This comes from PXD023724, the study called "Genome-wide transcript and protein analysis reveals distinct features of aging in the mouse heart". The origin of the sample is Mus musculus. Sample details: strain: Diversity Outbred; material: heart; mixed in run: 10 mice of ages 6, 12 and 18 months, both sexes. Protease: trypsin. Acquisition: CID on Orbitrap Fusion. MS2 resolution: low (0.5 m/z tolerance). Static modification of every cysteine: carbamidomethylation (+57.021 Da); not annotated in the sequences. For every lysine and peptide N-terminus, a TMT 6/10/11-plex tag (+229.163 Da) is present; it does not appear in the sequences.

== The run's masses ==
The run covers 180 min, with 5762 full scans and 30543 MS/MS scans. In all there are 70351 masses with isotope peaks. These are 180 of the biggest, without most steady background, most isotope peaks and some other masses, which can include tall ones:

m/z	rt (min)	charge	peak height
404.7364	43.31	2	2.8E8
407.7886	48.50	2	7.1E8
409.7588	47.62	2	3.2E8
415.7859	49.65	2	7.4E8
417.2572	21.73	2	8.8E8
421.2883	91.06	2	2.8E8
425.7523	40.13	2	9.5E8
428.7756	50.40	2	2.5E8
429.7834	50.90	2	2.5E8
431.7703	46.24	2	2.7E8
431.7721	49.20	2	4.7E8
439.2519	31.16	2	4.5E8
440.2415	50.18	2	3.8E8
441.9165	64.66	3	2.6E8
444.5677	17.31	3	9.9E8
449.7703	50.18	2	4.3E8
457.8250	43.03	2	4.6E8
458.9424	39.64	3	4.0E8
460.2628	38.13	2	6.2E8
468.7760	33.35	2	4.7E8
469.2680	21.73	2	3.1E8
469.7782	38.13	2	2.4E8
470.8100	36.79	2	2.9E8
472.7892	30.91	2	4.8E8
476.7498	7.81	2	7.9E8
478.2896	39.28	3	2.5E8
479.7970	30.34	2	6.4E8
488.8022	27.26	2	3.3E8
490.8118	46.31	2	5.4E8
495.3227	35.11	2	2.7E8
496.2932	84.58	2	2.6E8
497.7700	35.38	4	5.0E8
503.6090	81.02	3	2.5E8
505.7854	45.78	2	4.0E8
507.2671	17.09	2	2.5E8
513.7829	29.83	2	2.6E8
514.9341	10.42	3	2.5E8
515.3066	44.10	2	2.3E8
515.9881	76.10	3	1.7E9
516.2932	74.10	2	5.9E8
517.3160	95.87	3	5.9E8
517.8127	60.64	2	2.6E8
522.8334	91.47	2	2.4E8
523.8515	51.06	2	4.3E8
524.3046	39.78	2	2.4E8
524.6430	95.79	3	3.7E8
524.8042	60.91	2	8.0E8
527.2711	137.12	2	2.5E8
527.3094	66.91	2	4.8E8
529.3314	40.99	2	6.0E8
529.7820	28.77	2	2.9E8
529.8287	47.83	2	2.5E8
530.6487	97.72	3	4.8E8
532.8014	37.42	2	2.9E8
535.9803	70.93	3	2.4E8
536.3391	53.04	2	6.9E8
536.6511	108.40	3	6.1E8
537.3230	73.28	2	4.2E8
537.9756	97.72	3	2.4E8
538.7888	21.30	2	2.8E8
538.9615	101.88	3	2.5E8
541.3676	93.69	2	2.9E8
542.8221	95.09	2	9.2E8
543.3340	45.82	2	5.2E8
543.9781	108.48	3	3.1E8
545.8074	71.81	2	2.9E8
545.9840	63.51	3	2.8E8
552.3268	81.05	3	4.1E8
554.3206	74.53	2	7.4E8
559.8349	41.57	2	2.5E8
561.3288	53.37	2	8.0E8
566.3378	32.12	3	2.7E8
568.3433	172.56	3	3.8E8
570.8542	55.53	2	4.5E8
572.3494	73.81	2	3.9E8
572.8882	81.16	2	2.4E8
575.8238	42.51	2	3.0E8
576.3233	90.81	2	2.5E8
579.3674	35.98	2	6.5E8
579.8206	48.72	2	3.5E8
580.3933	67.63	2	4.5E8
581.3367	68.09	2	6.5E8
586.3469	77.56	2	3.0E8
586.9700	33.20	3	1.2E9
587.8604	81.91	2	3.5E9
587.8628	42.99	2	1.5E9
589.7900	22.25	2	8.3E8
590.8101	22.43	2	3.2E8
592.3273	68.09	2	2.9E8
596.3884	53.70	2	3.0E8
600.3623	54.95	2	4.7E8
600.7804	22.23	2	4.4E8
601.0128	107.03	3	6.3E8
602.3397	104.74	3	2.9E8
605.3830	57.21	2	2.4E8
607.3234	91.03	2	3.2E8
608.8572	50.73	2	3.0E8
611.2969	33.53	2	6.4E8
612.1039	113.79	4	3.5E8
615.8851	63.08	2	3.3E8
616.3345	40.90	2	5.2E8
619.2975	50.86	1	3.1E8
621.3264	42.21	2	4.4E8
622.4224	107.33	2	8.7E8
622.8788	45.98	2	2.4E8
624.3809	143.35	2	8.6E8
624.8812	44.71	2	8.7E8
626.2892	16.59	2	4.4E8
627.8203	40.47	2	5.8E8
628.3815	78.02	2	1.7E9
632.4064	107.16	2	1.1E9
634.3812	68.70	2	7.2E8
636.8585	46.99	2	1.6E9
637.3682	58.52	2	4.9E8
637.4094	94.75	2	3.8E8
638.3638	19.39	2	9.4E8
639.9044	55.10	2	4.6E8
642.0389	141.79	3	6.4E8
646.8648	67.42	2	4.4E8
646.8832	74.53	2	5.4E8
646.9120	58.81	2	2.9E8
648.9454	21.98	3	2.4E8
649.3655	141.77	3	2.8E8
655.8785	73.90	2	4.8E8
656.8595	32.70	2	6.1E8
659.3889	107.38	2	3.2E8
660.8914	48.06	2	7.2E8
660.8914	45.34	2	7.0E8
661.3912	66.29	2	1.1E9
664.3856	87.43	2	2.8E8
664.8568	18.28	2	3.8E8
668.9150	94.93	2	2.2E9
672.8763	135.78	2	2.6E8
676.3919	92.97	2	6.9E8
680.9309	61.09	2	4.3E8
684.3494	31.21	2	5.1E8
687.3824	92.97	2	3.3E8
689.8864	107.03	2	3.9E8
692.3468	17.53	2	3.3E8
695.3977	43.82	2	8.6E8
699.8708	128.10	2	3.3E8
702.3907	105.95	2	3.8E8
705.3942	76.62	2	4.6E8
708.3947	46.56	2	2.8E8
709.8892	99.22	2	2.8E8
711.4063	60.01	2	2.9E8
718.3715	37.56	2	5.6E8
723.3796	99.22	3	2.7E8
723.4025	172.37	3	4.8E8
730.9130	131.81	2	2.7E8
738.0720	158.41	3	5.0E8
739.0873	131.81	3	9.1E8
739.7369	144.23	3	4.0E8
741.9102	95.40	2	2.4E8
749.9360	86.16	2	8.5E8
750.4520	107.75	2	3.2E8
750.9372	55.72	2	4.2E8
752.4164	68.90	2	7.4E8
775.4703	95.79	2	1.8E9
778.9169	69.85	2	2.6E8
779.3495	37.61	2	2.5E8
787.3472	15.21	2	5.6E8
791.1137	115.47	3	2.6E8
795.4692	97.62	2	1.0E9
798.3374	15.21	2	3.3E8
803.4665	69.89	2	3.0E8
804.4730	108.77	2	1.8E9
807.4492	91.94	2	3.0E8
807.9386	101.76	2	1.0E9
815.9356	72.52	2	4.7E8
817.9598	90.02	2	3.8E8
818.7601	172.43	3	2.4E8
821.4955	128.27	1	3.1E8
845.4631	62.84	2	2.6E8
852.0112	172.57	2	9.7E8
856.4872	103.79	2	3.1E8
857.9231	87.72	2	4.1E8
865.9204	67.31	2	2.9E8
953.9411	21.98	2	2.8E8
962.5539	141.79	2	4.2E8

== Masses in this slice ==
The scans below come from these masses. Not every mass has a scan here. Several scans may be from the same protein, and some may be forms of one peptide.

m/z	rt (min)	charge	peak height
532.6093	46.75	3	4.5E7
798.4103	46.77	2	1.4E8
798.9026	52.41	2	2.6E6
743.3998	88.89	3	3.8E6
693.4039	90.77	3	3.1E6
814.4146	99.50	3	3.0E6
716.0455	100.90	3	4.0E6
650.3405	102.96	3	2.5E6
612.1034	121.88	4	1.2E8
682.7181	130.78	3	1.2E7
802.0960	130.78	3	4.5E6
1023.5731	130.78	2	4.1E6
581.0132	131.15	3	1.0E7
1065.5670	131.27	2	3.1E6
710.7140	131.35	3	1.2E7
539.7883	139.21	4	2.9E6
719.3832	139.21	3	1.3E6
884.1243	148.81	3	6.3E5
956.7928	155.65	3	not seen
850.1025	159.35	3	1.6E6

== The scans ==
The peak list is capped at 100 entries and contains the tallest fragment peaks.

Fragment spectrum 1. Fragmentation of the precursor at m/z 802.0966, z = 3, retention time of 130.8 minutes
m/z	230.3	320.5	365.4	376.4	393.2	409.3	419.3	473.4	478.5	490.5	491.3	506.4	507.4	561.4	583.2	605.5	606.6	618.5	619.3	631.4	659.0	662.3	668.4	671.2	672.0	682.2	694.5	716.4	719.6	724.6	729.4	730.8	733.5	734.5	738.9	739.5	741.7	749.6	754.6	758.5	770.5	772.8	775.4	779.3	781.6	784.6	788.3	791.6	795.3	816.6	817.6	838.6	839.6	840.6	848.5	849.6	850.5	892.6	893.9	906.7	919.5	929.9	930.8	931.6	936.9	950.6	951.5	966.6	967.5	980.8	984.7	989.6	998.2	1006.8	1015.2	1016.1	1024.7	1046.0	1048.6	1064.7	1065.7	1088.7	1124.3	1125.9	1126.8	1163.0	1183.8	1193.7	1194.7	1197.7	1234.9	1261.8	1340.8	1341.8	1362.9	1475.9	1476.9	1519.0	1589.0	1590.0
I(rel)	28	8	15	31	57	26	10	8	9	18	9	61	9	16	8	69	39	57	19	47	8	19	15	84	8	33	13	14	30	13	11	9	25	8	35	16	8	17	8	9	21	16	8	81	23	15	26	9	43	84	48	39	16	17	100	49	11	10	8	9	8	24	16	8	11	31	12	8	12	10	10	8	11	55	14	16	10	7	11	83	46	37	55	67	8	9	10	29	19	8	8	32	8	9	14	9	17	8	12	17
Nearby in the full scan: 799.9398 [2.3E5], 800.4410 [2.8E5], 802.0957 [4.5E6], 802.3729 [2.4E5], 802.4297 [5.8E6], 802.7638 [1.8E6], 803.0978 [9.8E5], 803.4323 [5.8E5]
Fragment annotation: nothing assigned
Candidates: unassigned

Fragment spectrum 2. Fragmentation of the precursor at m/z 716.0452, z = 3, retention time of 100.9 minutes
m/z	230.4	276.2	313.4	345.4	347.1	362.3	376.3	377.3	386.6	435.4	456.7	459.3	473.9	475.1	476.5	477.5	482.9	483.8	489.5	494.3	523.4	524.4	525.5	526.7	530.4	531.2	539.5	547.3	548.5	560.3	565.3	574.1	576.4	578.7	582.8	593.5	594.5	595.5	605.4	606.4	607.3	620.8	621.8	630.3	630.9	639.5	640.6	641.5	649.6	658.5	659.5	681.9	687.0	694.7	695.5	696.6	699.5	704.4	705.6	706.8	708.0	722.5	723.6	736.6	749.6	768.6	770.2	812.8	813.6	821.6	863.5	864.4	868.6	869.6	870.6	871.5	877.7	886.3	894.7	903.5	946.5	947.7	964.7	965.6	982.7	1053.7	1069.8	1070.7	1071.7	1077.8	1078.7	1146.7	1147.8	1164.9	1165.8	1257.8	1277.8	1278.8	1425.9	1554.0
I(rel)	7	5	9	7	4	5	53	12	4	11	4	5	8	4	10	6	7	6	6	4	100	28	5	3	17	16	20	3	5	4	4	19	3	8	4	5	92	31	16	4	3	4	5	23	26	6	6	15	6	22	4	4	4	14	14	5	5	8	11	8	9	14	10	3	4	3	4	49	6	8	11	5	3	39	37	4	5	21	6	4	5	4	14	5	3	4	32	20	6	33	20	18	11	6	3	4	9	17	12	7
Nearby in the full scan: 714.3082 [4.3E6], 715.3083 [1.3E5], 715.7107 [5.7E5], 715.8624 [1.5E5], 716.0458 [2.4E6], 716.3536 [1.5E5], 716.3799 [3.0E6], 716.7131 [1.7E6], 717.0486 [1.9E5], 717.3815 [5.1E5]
Fragment annotation:
376.3,y1
523.4,y2
594.5,y3
722.5,y4
869.6,y5
435.4,y5++
982.7,y6
1069.8,y7
699.5,y10++
345.4,b1
605.4,b3
749.6,b5
863.5,b6
1077.8,b8
539.5,b8++
1277.8,b10
639.5,b10++
812.8,b13++
886.3,b14++
705.6,y4-NH3
473.9,b7-H2O++
530.4,b8-H2O++
1146.7,b9-H2O
574.1,b9-H2O++
964.7,y6-H2O or b7
377.3,y1 isotope
524.4,y2 isotope
595.5,y3 isotope
606.4,b3 isotope
864.4,b6 isotope
1070.7,y7 isotope
1078.7,b8 isotope
1147.8,b9-H2O isotope
Candidates:
1. DPYSGNTISLFQAM[Oxidation]K: 99%
Protein: Plectin (Plec, Q9QXS1)

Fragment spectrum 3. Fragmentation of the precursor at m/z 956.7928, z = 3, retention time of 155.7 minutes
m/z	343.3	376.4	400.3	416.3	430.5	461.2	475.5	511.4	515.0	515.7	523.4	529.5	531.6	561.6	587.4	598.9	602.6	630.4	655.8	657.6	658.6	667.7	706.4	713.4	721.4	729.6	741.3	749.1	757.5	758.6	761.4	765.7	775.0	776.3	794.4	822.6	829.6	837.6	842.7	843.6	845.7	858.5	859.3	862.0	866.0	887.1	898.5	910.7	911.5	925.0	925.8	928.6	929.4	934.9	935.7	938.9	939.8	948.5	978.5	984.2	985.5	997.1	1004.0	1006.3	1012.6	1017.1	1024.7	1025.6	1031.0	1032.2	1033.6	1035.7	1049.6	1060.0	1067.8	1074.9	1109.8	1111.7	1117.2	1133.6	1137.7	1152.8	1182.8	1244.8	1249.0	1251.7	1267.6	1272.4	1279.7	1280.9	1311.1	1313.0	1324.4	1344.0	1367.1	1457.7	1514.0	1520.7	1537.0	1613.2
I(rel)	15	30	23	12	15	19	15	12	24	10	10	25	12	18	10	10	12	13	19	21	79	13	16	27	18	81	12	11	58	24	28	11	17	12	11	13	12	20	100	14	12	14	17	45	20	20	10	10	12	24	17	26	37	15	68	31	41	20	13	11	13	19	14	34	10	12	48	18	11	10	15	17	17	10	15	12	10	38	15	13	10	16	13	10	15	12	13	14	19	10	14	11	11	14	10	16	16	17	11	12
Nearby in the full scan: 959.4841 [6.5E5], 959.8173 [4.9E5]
Fragment annotation:
461.2,y4
721.4,y6
858.5,y7
929.4,y8
1457.7,y12
729.6,y12++
757.5,b5
911.5,b7
1024.7,b8
1111.7,b9
706.4,b12++
1006.3,b17++
1074.9,b18++
758.6,b5 isotope
1025.6,b8 isotope
Candidates:
1. GVEIEGPLSAQTNWDIAHM[Oxidation]ISGFE plus a sodium ion in place of a proton (+21.982 Da), site not determined: 90%
Protein: Proteasome subunit beta type-4 (Psmb4, P99026)

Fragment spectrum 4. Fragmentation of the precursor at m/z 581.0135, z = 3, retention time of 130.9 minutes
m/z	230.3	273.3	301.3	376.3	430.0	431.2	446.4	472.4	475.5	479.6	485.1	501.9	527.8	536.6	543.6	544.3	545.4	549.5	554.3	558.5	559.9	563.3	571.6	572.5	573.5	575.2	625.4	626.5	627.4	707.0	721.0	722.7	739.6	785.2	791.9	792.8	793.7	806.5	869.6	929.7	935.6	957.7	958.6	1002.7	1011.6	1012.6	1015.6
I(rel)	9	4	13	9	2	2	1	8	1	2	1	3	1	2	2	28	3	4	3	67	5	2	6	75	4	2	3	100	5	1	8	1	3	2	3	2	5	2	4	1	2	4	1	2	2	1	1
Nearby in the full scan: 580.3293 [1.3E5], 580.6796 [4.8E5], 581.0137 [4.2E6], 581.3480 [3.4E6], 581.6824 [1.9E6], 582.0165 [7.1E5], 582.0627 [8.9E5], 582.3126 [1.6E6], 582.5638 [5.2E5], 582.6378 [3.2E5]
Fragment annotation:
376.3,y1
572.5,y3
806.5,y5
501.9,y7++
558.5,y8++
721.0,y11++
301.3,b1
626.5,b4
739.6,b5
549.5,y8-H2O++
273.3,a1
573.5,y3 isotope
627.4,b4 isotope
Candidates:
1. APLDIPVPDPVK plus a sodium ion in place of a proton (+21.982 Da), site not determined: 90%
Protein: Proteasome activator complex subunit 1 (Psme1, P97371)

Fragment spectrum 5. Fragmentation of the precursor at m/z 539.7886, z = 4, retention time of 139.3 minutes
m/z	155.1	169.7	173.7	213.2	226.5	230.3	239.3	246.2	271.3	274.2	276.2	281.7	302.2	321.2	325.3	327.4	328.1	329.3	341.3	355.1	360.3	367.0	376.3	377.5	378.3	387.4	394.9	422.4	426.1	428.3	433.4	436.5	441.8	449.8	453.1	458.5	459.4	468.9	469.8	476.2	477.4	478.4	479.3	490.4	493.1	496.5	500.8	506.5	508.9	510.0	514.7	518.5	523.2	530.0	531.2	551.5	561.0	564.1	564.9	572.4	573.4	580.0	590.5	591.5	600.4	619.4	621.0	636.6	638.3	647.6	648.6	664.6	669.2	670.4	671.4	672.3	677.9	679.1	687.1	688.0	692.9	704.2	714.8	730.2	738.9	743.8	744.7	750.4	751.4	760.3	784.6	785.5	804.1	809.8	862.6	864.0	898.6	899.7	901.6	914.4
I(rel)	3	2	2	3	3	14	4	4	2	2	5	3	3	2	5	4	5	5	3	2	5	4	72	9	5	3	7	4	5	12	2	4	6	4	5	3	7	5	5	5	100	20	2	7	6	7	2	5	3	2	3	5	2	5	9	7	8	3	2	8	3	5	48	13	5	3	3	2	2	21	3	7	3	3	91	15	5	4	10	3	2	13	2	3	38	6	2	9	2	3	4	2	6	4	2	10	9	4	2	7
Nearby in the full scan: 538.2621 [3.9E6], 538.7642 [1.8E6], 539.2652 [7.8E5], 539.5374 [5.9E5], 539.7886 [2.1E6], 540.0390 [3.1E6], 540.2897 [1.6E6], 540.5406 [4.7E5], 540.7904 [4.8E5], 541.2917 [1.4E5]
Fragment annotation:
376.3,y1
477.4,y2
590.5,y3
750.4,y4
687.1,y9++
428.3,b2
671.4,b4
784.6,b5
898.6,b6
647.6,b9++
704.2,b10++
572.4,y3-H2O
377.5,y1 isotope
478.4,y2 isotope
591.5,y3 isotope
672.3,b4 isotope
751.4,y4 isotope
785.5,b5 isotope
899.7,b6 isotope
Candidates:
1. VVNEINIEDLCLTK with a calcium ion in place of two protons (+37.947 Da) (unlocalised): 90%
Protein: CDGSH iron-sulfur domain-containing protein 2 (Cisd2, Q9CQB5)

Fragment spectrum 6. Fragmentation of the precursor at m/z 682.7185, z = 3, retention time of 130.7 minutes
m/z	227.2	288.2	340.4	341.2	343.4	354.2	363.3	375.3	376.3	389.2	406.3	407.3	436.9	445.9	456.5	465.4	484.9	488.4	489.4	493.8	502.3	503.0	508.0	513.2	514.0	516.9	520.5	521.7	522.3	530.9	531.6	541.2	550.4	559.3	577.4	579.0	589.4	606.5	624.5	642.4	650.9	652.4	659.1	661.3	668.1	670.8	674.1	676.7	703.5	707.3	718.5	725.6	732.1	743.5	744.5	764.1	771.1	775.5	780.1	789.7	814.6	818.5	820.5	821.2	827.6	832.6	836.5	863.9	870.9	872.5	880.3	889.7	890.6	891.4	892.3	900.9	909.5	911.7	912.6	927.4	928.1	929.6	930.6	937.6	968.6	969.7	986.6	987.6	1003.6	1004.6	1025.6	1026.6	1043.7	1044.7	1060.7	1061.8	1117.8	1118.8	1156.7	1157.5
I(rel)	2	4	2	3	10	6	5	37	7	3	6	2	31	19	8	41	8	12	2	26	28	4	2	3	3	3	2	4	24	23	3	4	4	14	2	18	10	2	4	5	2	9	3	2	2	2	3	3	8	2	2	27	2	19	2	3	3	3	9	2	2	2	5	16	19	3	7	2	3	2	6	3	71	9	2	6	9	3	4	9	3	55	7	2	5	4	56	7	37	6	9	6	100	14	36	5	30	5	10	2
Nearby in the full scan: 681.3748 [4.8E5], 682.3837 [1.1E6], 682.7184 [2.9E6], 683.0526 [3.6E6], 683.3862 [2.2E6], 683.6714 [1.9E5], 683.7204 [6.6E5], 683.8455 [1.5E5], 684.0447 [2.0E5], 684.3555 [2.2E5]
Fragment annotation:
288.2,y2
375.3,y3
488.4,y4
589.4,y5
703.5,y6
832.6,y7
929.6,y8
465.4,y8++
986.6,y9
493.8,y9++
1043.7,y10
1156.7,y11
579.0,y11++
652.4,y12++
343.4,b1
743.5,b5
890.6,b6
445.9,b6++
1003.6,b7
1060.7,b8
530.9,b8++
1117.8,b9
559.3,b9++
780.1,b13++
836.5,b14++
814.6,y7-H2O
456.5,y8-H2O++
968.6,y9-H2O
484.9,y9-H2O++
1025.6,y10-H2O
624.5,b4-H2O
725.6,b5-H2O
827.6,b14-H2O++
376.3,y3 isotope
489.4,y4 isotope
891.4,b6 isotope
930.6,y8 isotope
969.7,y9-H2O isotope
987.6,y9 isotope
1004.6,b7 isotope
1026.6,y10-H2O isotope
1044.7,y10 isotope
1061.8,b8 isotope
1118.8,b9 isotope
Candidates:
1. LPTTTFIGGPENTLSLR: 99%
Protein: 2-oxoglutarate dehydrogenase-like, mitochondrial (Ogdhl, B2RXT3)

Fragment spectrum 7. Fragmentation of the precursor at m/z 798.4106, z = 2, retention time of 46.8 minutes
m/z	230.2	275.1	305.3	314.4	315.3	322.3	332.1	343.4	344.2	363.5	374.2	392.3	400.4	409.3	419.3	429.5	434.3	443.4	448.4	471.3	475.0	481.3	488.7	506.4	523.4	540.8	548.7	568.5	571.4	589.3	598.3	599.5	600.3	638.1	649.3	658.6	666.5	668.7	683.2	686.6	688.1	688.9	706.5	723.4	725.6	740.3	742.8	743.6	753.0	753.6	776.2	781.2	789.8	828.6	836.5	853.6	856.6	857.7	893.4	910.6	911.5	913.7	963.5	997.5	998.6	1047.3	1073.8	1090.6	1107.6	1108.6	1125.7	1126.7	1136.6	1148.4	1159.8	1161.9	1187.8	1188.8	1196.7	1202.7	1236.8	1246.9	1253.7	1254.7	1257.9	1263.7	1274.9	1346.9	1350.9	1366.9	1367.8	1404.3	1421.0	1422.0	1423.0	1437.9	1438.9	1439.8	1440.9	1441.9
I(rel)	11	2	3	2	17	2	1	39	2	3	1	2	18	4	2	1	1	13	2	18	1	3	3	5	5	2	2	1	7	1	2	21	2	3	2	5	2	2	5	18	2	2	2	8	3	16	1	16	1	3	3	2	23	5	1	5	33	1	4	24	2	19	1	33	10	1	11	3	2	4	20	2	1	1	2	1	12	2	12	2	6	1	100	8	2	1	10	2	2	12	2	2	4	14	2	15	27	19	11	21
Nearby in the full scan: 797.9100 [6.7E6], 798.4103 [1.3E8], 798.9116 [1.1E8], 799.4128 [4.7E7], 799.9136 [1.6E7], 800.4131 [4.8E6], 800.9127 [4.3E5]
Fragment annotation:
409.3,y3
523.4,y4
740.3,y6
853.6,y7
910.6,y8
997.5,y9
1125.7,y10
1196.7,y11
1253.7,y12
343.4,b1
400.4,b2
471.3,b3
599.5,b4
686.6,b5
743.6,b6
856.6,b7
913.7,b8
1073.8,b9
1187.8,b10
1274.9,b11
305.3,y2-NH3
392.3,y3-NH3
506.4,y4-NH3
666.5,y5-NH3
723.4,y6-NH3
1108.6,y10-NH3
1236.8,y12-NH3
725.6,b6-H2O
1257.9,b11-NH3
315.3,a1
443.4,a3
658.6,a5
828.6,a7
1159.8,a10
789.8,precursor-H2O++
600.3,b4 isotope
857.7,b7 isotope
911.5,y8 isotope
998.6,y9 isotope
1126.7,y10 isotope
1188.8,b10 isotope
1254.7,y12 isotope
Candidates:
1. IGAQSGLGCNSFR: 99%
Protein: Natriuretic peptides A (Nppa, P05125)

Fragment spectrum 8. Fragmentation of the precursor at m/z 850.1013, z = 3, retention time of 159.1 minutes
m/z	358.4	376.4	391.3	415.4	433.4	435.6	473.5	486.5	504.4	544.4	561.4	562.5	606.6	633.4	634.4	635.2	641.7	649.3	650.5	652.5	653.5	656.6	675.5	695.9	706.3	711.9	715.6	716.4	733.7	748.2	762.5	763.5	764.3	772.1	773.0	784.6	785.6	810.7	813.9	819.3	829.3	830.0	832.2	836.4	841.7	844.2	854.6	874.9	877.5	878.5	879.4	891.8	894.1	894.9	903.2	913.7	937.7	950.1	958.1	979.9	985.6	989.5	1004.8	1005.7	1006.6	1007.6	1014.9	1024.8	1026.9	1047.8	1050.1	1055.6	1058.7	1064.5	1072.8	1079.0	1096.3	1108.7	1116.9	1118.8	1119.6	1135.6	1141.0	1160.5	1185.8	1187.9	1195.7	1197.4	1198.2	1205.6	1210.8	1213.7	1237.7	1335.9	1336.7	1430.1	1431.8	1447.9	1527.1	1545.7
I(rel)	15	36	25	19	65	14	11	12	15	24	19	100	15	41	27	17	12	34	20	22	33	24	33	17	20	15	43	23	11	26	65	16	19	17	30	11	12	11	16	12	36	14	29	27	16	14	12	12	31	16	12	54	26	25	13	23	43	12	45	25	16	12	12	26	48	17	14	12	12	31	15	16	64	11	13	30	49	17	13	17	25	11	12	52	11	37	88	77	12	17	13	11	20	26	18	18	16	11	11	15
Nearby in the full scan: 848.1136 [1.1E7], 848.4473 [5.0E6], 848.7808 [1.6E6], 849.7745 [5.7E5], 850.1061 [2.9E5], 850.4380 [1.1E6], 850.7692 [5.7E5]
Fragment annotation: nothing assigned
Candidates: unidentified

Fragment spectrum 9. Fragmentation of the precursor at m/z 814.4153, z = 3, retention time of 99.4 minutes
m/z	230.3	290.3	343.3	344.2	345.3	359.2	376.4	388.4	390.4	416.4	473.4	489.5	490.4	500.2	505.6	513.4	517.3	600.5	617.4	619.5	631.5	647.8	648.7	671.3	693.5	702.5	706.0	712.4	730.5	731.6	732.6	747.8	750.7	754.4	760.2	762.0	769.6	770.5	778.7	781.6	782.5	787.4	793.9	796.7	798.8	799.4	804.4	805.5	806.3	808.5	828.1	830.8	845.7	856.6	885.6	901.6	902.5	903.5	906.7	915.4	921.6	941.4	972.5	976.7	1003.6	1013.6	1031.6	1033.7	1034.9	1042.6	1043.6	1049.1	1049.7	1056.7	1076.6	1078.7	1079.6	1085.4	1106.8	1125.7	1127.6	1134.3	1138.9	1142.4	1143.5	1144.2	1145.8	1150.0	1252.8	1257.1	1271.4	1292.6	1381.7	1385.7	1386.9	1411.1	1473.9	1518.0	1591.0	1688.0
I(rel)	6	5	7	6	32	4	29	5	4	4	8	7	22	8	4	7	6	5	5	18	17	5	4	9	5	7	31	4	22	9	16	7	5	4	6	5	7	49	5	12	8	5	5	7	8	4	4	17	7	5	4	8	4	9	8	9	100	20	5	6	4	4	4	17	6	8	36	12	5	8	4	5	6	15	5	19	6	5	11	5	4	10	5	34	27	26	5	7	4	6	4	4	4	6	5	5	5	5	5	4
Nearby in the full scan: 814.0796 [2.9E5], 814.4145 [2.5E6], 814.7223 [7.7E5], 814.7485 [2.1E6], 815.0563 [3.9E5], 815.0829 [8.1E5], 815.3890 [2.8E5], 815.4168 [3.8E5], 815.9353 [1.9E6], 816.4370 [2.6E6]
Fragment annotation: nothing assigned
Candidates: no reliable match

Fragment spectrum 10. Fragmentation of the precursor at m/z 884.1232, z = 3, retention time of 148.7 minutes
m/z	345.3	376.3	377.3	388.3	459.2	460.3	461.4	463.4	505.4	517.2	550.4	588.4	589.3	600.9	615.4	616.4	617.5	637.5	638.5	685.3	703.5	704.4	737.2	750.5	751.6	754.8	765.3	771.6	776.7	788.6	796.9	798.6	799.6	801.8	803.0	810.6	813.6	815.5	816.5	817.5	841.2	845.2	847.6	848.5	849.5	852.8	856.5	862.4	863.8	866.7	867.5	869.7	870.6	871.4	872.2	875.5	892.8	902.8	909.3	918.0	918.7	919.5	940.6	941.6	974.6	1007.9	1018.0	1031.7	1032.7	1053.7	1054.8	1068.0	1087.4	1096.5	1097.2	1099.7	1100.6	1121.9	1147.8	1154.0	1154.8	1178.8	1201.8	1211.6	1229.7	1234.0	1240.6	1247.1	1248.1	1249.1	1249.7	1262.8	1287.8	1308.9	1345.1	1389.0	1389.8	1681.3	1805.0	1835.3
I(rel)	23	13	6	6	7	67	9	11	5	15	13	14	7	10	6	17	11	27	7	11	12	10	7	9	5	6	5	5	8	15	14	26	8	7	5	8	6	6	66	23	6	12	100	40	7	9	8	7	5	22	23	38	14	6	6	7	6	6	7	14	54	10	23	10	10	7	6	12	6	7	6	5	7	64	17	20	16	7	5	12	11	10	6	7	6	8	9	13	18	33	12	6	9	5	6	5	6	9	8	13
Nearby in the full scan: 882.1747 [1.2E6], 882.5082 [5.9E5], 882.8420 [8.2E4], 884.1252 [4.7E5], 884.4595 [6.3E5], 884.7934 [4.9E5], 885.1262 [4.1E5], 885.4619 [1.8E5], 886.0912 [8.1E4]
Fragment annotation: nothing assigned
Candidates: unidentified

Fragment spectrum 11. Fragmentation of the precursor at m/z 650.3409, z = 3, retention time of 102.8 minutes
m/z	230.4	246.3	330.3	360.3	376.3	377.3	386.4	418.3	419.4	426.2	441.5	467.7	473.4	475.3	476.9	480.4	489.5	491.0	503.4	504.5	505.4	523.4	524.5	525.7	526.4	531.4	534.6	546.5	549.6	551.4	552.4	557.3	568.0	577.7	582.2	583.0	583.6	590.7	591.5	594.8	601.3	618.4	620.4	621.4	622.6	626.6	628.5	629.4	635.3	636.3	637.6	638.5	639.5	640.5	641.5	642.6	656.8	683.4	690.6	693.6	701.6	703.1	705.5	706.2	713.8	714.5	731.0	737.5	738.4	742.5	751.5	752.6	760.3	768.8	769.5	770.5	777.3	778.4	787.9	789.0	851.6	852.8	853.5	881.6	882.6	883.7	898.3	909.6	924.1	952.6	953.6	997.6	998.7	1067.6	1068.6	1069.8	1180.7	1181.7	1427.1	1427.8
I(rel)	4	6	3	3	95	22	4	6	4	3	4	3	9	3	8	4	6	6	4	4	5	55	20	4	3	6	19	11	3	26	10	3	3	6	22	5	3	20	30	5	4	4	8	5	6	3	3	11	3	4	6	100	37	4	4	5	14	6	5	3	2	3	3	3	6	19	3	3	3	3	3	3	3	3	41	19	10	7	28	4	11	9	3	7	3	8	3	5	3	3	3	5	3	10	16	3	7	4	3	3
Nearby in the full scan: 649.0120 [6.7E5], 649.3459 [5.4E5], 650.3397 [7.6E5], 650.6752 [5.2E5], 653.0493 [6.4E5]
Fragment annotation:
376.3,y1
523.4,y2
638.5,y3
769.5,y4
997.6,y6
480.4,b2
551.4,b3
737.5,b5
851.6,b6
952.6,b7
476.9,b7++
1067.6,b8
534.6,b8++
1180.7,b9
590.7,b9++
656.8,b10++
505.4,y2-H2O
620.4,y3-H2O
751.5,y4-H2O
377.3,y1 isotope
524.5,y2 isotope
552.4,b3 isotope
639.5,y3 isotope
770.5,y4 isotope
998.7,y6 isotope
1181.7,b9 isotope
Candidates:
1. YSAVSNTDLMDFK: 99%
Protein: Natriuretic peptides A (Nppa, P05125)

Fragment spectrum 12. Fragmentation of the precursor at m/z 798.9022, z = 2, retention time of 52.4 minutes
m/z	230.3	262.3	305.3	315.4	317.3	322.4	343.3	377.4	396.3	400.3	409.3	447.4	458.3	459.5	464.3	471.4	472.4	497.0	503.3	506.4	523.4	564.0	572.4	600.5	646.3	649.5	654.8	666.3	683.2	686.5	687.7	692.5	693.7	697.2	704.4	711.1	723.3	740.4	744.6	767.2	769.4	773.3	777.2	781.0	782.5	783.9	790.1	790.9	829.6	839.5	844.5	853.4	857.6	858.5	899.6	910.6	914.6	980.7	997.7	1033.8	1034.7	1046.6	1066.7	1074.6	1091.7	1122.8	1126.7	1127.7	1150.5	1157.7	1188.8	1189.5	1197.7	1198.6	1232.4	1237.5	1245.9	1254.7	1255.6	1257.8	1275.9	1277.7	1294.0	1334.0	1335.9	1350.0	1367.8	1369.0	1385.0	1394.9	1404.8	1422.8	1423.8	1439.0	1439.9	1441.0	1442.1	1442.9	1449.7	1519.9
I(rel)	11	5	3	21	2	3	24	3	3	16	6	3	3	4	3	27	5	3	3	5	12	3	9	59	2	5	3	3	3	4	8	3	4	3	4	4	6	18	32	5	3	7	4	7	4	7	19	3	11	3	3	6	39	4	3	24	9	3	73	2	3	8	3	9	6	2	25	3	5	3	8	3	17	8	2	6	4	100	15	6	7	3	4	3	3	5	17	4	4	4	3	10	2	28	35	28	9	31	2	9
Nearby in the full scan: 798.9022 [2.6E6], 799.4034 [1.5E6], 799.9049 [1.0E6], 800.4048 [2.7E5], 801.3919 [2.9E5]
Against scan 7, this peptide measures about 0.98 Da heavier. The peaks in common include that scan's b2, b3, y3, y4, y6, y7, y8 and y9.
Fragment annotation:
322.4,y2
409.3,y3
523.4,y4
740.4,y6
853.4,y7
910.6,y8
997.7,y9
1126.7,y10
1197.7,y11
1254.7,y12
343.3,b1
400.3,b2
471.4,b3
600.5,b4
687.7,b5
744.6,b6
857.6,b7
914.6,b8
1074.6,b9
1188.8,b10
1275.9,b11
1422.8,b12
305.3,y2-NH3
506.4,y4-NH3
839.5,b7-H2O
1257.8,b11-H2O
1404.8,b12-H2O
315.4,a1
572.4,a4
829.6,a7
1046.6,a9
790.1,precursor-H2O++
472.4,b3 isotope
858.5,b7 isotope
1127.7,y10 isotope
1198.6,y11 isotope
1255.6,y12 isotope
1423.8,b12 isotope
Candidates:
1. IGAQ[Deamidated]SGLGCNSFR: 99%
Protein: Natriuretic peptides A (Nppa, P05125)

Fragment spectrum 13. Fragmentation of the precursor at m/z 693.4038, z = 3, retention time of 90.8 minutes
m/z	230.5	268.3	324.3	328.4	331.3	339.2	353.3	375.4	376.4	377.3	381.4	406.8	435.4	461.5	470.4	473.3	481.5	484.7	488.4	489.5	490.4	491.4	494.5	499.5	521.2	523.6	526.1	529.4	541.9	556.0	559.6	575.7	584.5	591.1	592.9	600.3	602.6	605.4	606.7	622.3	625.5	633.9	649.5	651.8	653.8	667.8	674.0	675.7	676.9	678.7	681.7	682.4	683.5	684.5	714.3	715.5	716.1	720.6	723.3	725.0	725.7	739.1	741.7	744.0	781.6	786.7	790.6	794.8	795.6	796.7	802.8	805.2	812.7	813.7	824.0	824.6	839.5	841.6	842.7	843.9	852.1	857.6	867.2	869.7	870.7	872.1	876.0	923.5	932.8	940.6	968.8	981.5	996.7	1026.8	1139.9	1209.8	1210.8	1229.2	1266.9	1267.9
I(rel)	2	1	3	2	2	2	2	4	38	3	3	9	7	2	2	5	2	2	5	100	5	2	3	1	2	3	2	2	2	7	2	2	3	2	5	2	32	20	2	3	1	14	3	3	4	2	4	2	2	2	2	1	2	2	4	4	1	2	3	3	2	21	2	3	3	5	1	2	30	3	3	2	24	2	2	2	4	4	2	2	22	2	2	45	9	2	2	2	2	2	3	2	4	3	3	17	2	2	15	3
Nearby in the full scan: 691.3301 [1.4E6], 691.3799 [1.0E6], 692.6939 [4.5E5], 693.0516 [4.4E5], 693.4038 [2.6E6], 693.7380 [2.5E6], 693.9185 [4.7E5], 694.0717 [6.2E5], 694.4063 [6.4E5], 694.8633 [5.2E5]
Fragment annotation:
376.4,y1
489.5,y2
602.6,y3
812.7,y5
406.8,y5++
869.7,y6
435.4,y6++
968.8,y7
678.7,y11++
481.5,b2
996.7,b7
556.0,b8++
1209.8,b9
605.4,b9++
1266.9,b10
633.9,b10++
739.1,b12++
795.6,b13++
852.1,b14++
377.3,y1 isotope
490.4,y2 isotope
813.7,y5 isotope
870.7,y6 isotope
1210.8,b9 isotope
1267.9,b10 isotope
Candidates:
1. HNELTGDNVGPLILK: 99%
Protein: CDGSH iron-sulfur domain-containing protein 2 (Cisd2, Q9CQB5)

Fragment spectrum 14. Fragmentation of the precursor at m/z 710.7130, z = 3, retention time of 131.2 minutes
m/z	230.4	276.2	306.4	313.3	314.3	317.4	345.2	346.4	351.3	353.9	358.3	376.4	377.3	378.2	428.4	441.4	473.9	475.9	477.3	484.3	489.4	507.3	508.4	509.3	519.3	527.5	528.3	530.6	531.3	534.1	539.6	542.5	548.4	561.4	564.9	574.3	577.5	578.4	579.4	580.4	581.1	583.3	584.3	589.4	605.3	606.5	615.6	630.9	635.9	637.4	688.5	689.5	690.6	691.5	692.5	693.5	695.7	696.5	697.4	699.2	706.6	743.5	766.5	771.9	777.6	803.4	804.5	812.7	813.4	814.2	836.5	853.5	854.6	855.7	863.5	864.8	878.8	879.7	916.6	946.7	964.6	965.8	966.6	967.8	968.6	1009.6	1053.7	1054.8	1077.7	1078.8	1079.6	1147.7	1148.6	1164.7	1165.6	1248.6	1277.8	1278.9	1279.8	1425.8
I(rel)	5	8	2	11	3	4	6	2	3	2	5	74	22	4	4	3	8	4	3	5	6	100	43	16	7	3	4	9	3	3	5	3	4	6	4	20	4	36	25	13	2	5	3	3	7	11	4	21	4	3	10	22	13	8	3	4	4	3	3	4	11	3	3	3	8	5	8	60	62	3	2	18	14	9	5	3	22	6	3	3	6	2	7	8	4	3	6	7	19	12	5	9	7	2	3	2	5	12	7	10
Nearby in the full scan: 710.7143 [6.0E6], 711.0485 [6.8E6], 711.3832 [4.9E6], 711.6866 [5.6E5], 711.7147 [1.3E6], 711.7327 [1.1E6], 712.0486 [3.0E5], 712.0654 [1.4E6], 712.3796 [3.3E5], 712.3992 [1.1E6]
Against scan 2, the neutral mass is about 16.00 Da lighter. The peaks in common include scan 2's b1, b3, b6, b8, b10, b13++ and y1. Shifted by that mass: that scan's y2 to 507.3, y3 to 578.4, y4 to 706.6, y5 to 853.5, y6 to 966.6.
Fragment annotation:
376.4,y1
507.3,y2
578.4,y3
706.6,y4
853.5,y5
966.6,y6
1053.7,y7
527.5,y7++
345.2,b1
605.3,b3
863.5,b6
964.6,b7
1077.7,b8
1164.7,b9
1277.8,b10
812.7,b13++
489.4,y2-H2O
561.4,y3-NH3
688.5,y4-H2O
689.5,y4-NH3
530.6,b8-H2O++
1147.7,b9-NH3
577.5,a3
377.3,y1 isotope
508.4,y2 isotope
1078.8,b8 isotope
1148.6,b9-NH3 isotope
Candidates:
1. DPYSGNTISLFQAMK: 99%
Protein: Plectin (Plec, Q9QXS1)

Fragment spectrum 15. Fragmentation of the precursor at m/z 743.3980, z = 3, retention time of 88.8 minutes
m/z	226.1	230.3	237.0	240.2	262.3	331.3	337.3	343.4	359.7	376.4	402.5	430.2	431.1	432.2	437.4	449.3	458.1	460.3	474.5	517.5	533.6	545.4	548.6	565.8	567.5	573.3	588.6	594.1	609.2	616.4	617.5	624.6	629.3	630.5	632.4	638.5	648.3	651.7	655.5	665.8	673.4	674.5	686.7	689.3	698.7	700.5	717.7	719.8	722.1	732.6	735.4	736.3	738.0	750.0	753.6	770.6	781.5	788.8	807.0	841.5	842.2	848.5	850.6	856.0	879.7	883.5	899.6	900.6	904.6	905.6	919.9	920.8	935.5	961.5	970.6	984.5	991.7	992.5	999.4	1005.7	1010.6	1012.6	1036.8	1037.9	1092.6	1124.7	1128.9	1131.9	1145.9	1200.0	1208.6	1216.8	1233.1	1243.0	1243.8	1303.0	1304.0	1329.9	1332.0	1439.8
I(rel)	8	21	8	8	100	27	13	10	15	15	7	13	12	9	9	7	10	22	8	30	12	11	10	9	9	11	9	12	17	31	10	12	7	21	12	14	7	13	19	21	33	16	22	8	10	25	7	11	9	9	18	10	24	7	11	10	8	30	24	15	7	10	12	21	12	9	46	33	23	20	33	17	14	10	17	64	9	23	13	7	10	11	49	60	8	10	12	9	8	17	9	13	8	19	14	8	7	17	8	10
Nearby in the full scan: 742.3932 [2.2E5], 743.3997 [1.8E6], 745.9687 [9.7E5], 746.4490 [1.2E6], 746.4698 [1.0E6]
Fragment annotation: nothing assigned
Candidates: unknown

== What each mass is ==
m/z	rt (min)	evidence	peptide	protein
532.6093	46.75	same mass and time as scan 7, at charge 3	IGAQSGLGCNSFR	Nppa
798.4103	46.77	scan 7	IGAQSGLGCNSFR	Nppa
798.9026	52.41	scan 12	IGAQ[Deamidated]SGLGCNSFR	Nppa
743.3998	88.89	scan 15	unlabelled	-
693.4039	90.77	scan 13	HNELTGDNVGPLILK	Cisd2
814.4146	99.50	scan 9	unlabelled	-
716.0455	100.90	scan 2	DPYSGNTISLFQAM[Oxidation]K	Plec
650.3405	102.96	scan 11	YSAVSNTDLMDFK	Nppa
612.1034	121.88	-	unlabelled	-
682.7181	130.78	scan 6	LPTTTFIGGPENTLSLR	Ogdhl
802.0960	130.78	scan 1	unlabelled	-
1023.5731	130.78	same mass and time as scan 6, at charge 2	LPTTTFIGGPENTLSLR	Ogdhl
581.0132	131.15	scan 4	APLDIPVPDPVK + a sodium ion in place of a proton (+21.982 Da) (site open)	Psme1
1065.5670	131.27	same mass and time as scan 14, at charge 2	DPYSGNTISLFQAMK	Plec
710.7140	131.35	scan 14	DPYSGNTISLFQAMK	Plec
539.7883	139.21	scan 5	VVNEINIEDLCLTK, carrying a calcium ion in place of two protons (+37.947 Da) at an undetermined site	Cisd2
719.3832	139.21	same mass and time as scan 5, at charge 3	VVNEINIEDLCLTK, carrying a calcium ion in place of two protons (+37.947 Da) at an undetermined site	Cisd2
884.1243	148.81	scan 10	unlabelled	-
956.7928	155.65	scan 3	GVEIEGPLSAQTNWDIAHM[Oxidation]ISGFE and a sodium ion in place of a proton (+21.982 Da), position not fixed by the fragments	Psmb4
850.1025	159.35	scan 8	unlabelled	-

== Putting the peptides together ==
- Scans 5 and 13: 2 peptides of CDGSH iron-sulfur domain-containing protein 2 (Cisd2, Q9CQB5). These scans cover residues 82-95 and 117-131 of its 135 residues.
- Scans 7, 11 and 12: 2 peptides of Natriuretic peptides A (Nppa, P05125). These scans cover residues 28-40 and 137-149 of its 152 residues.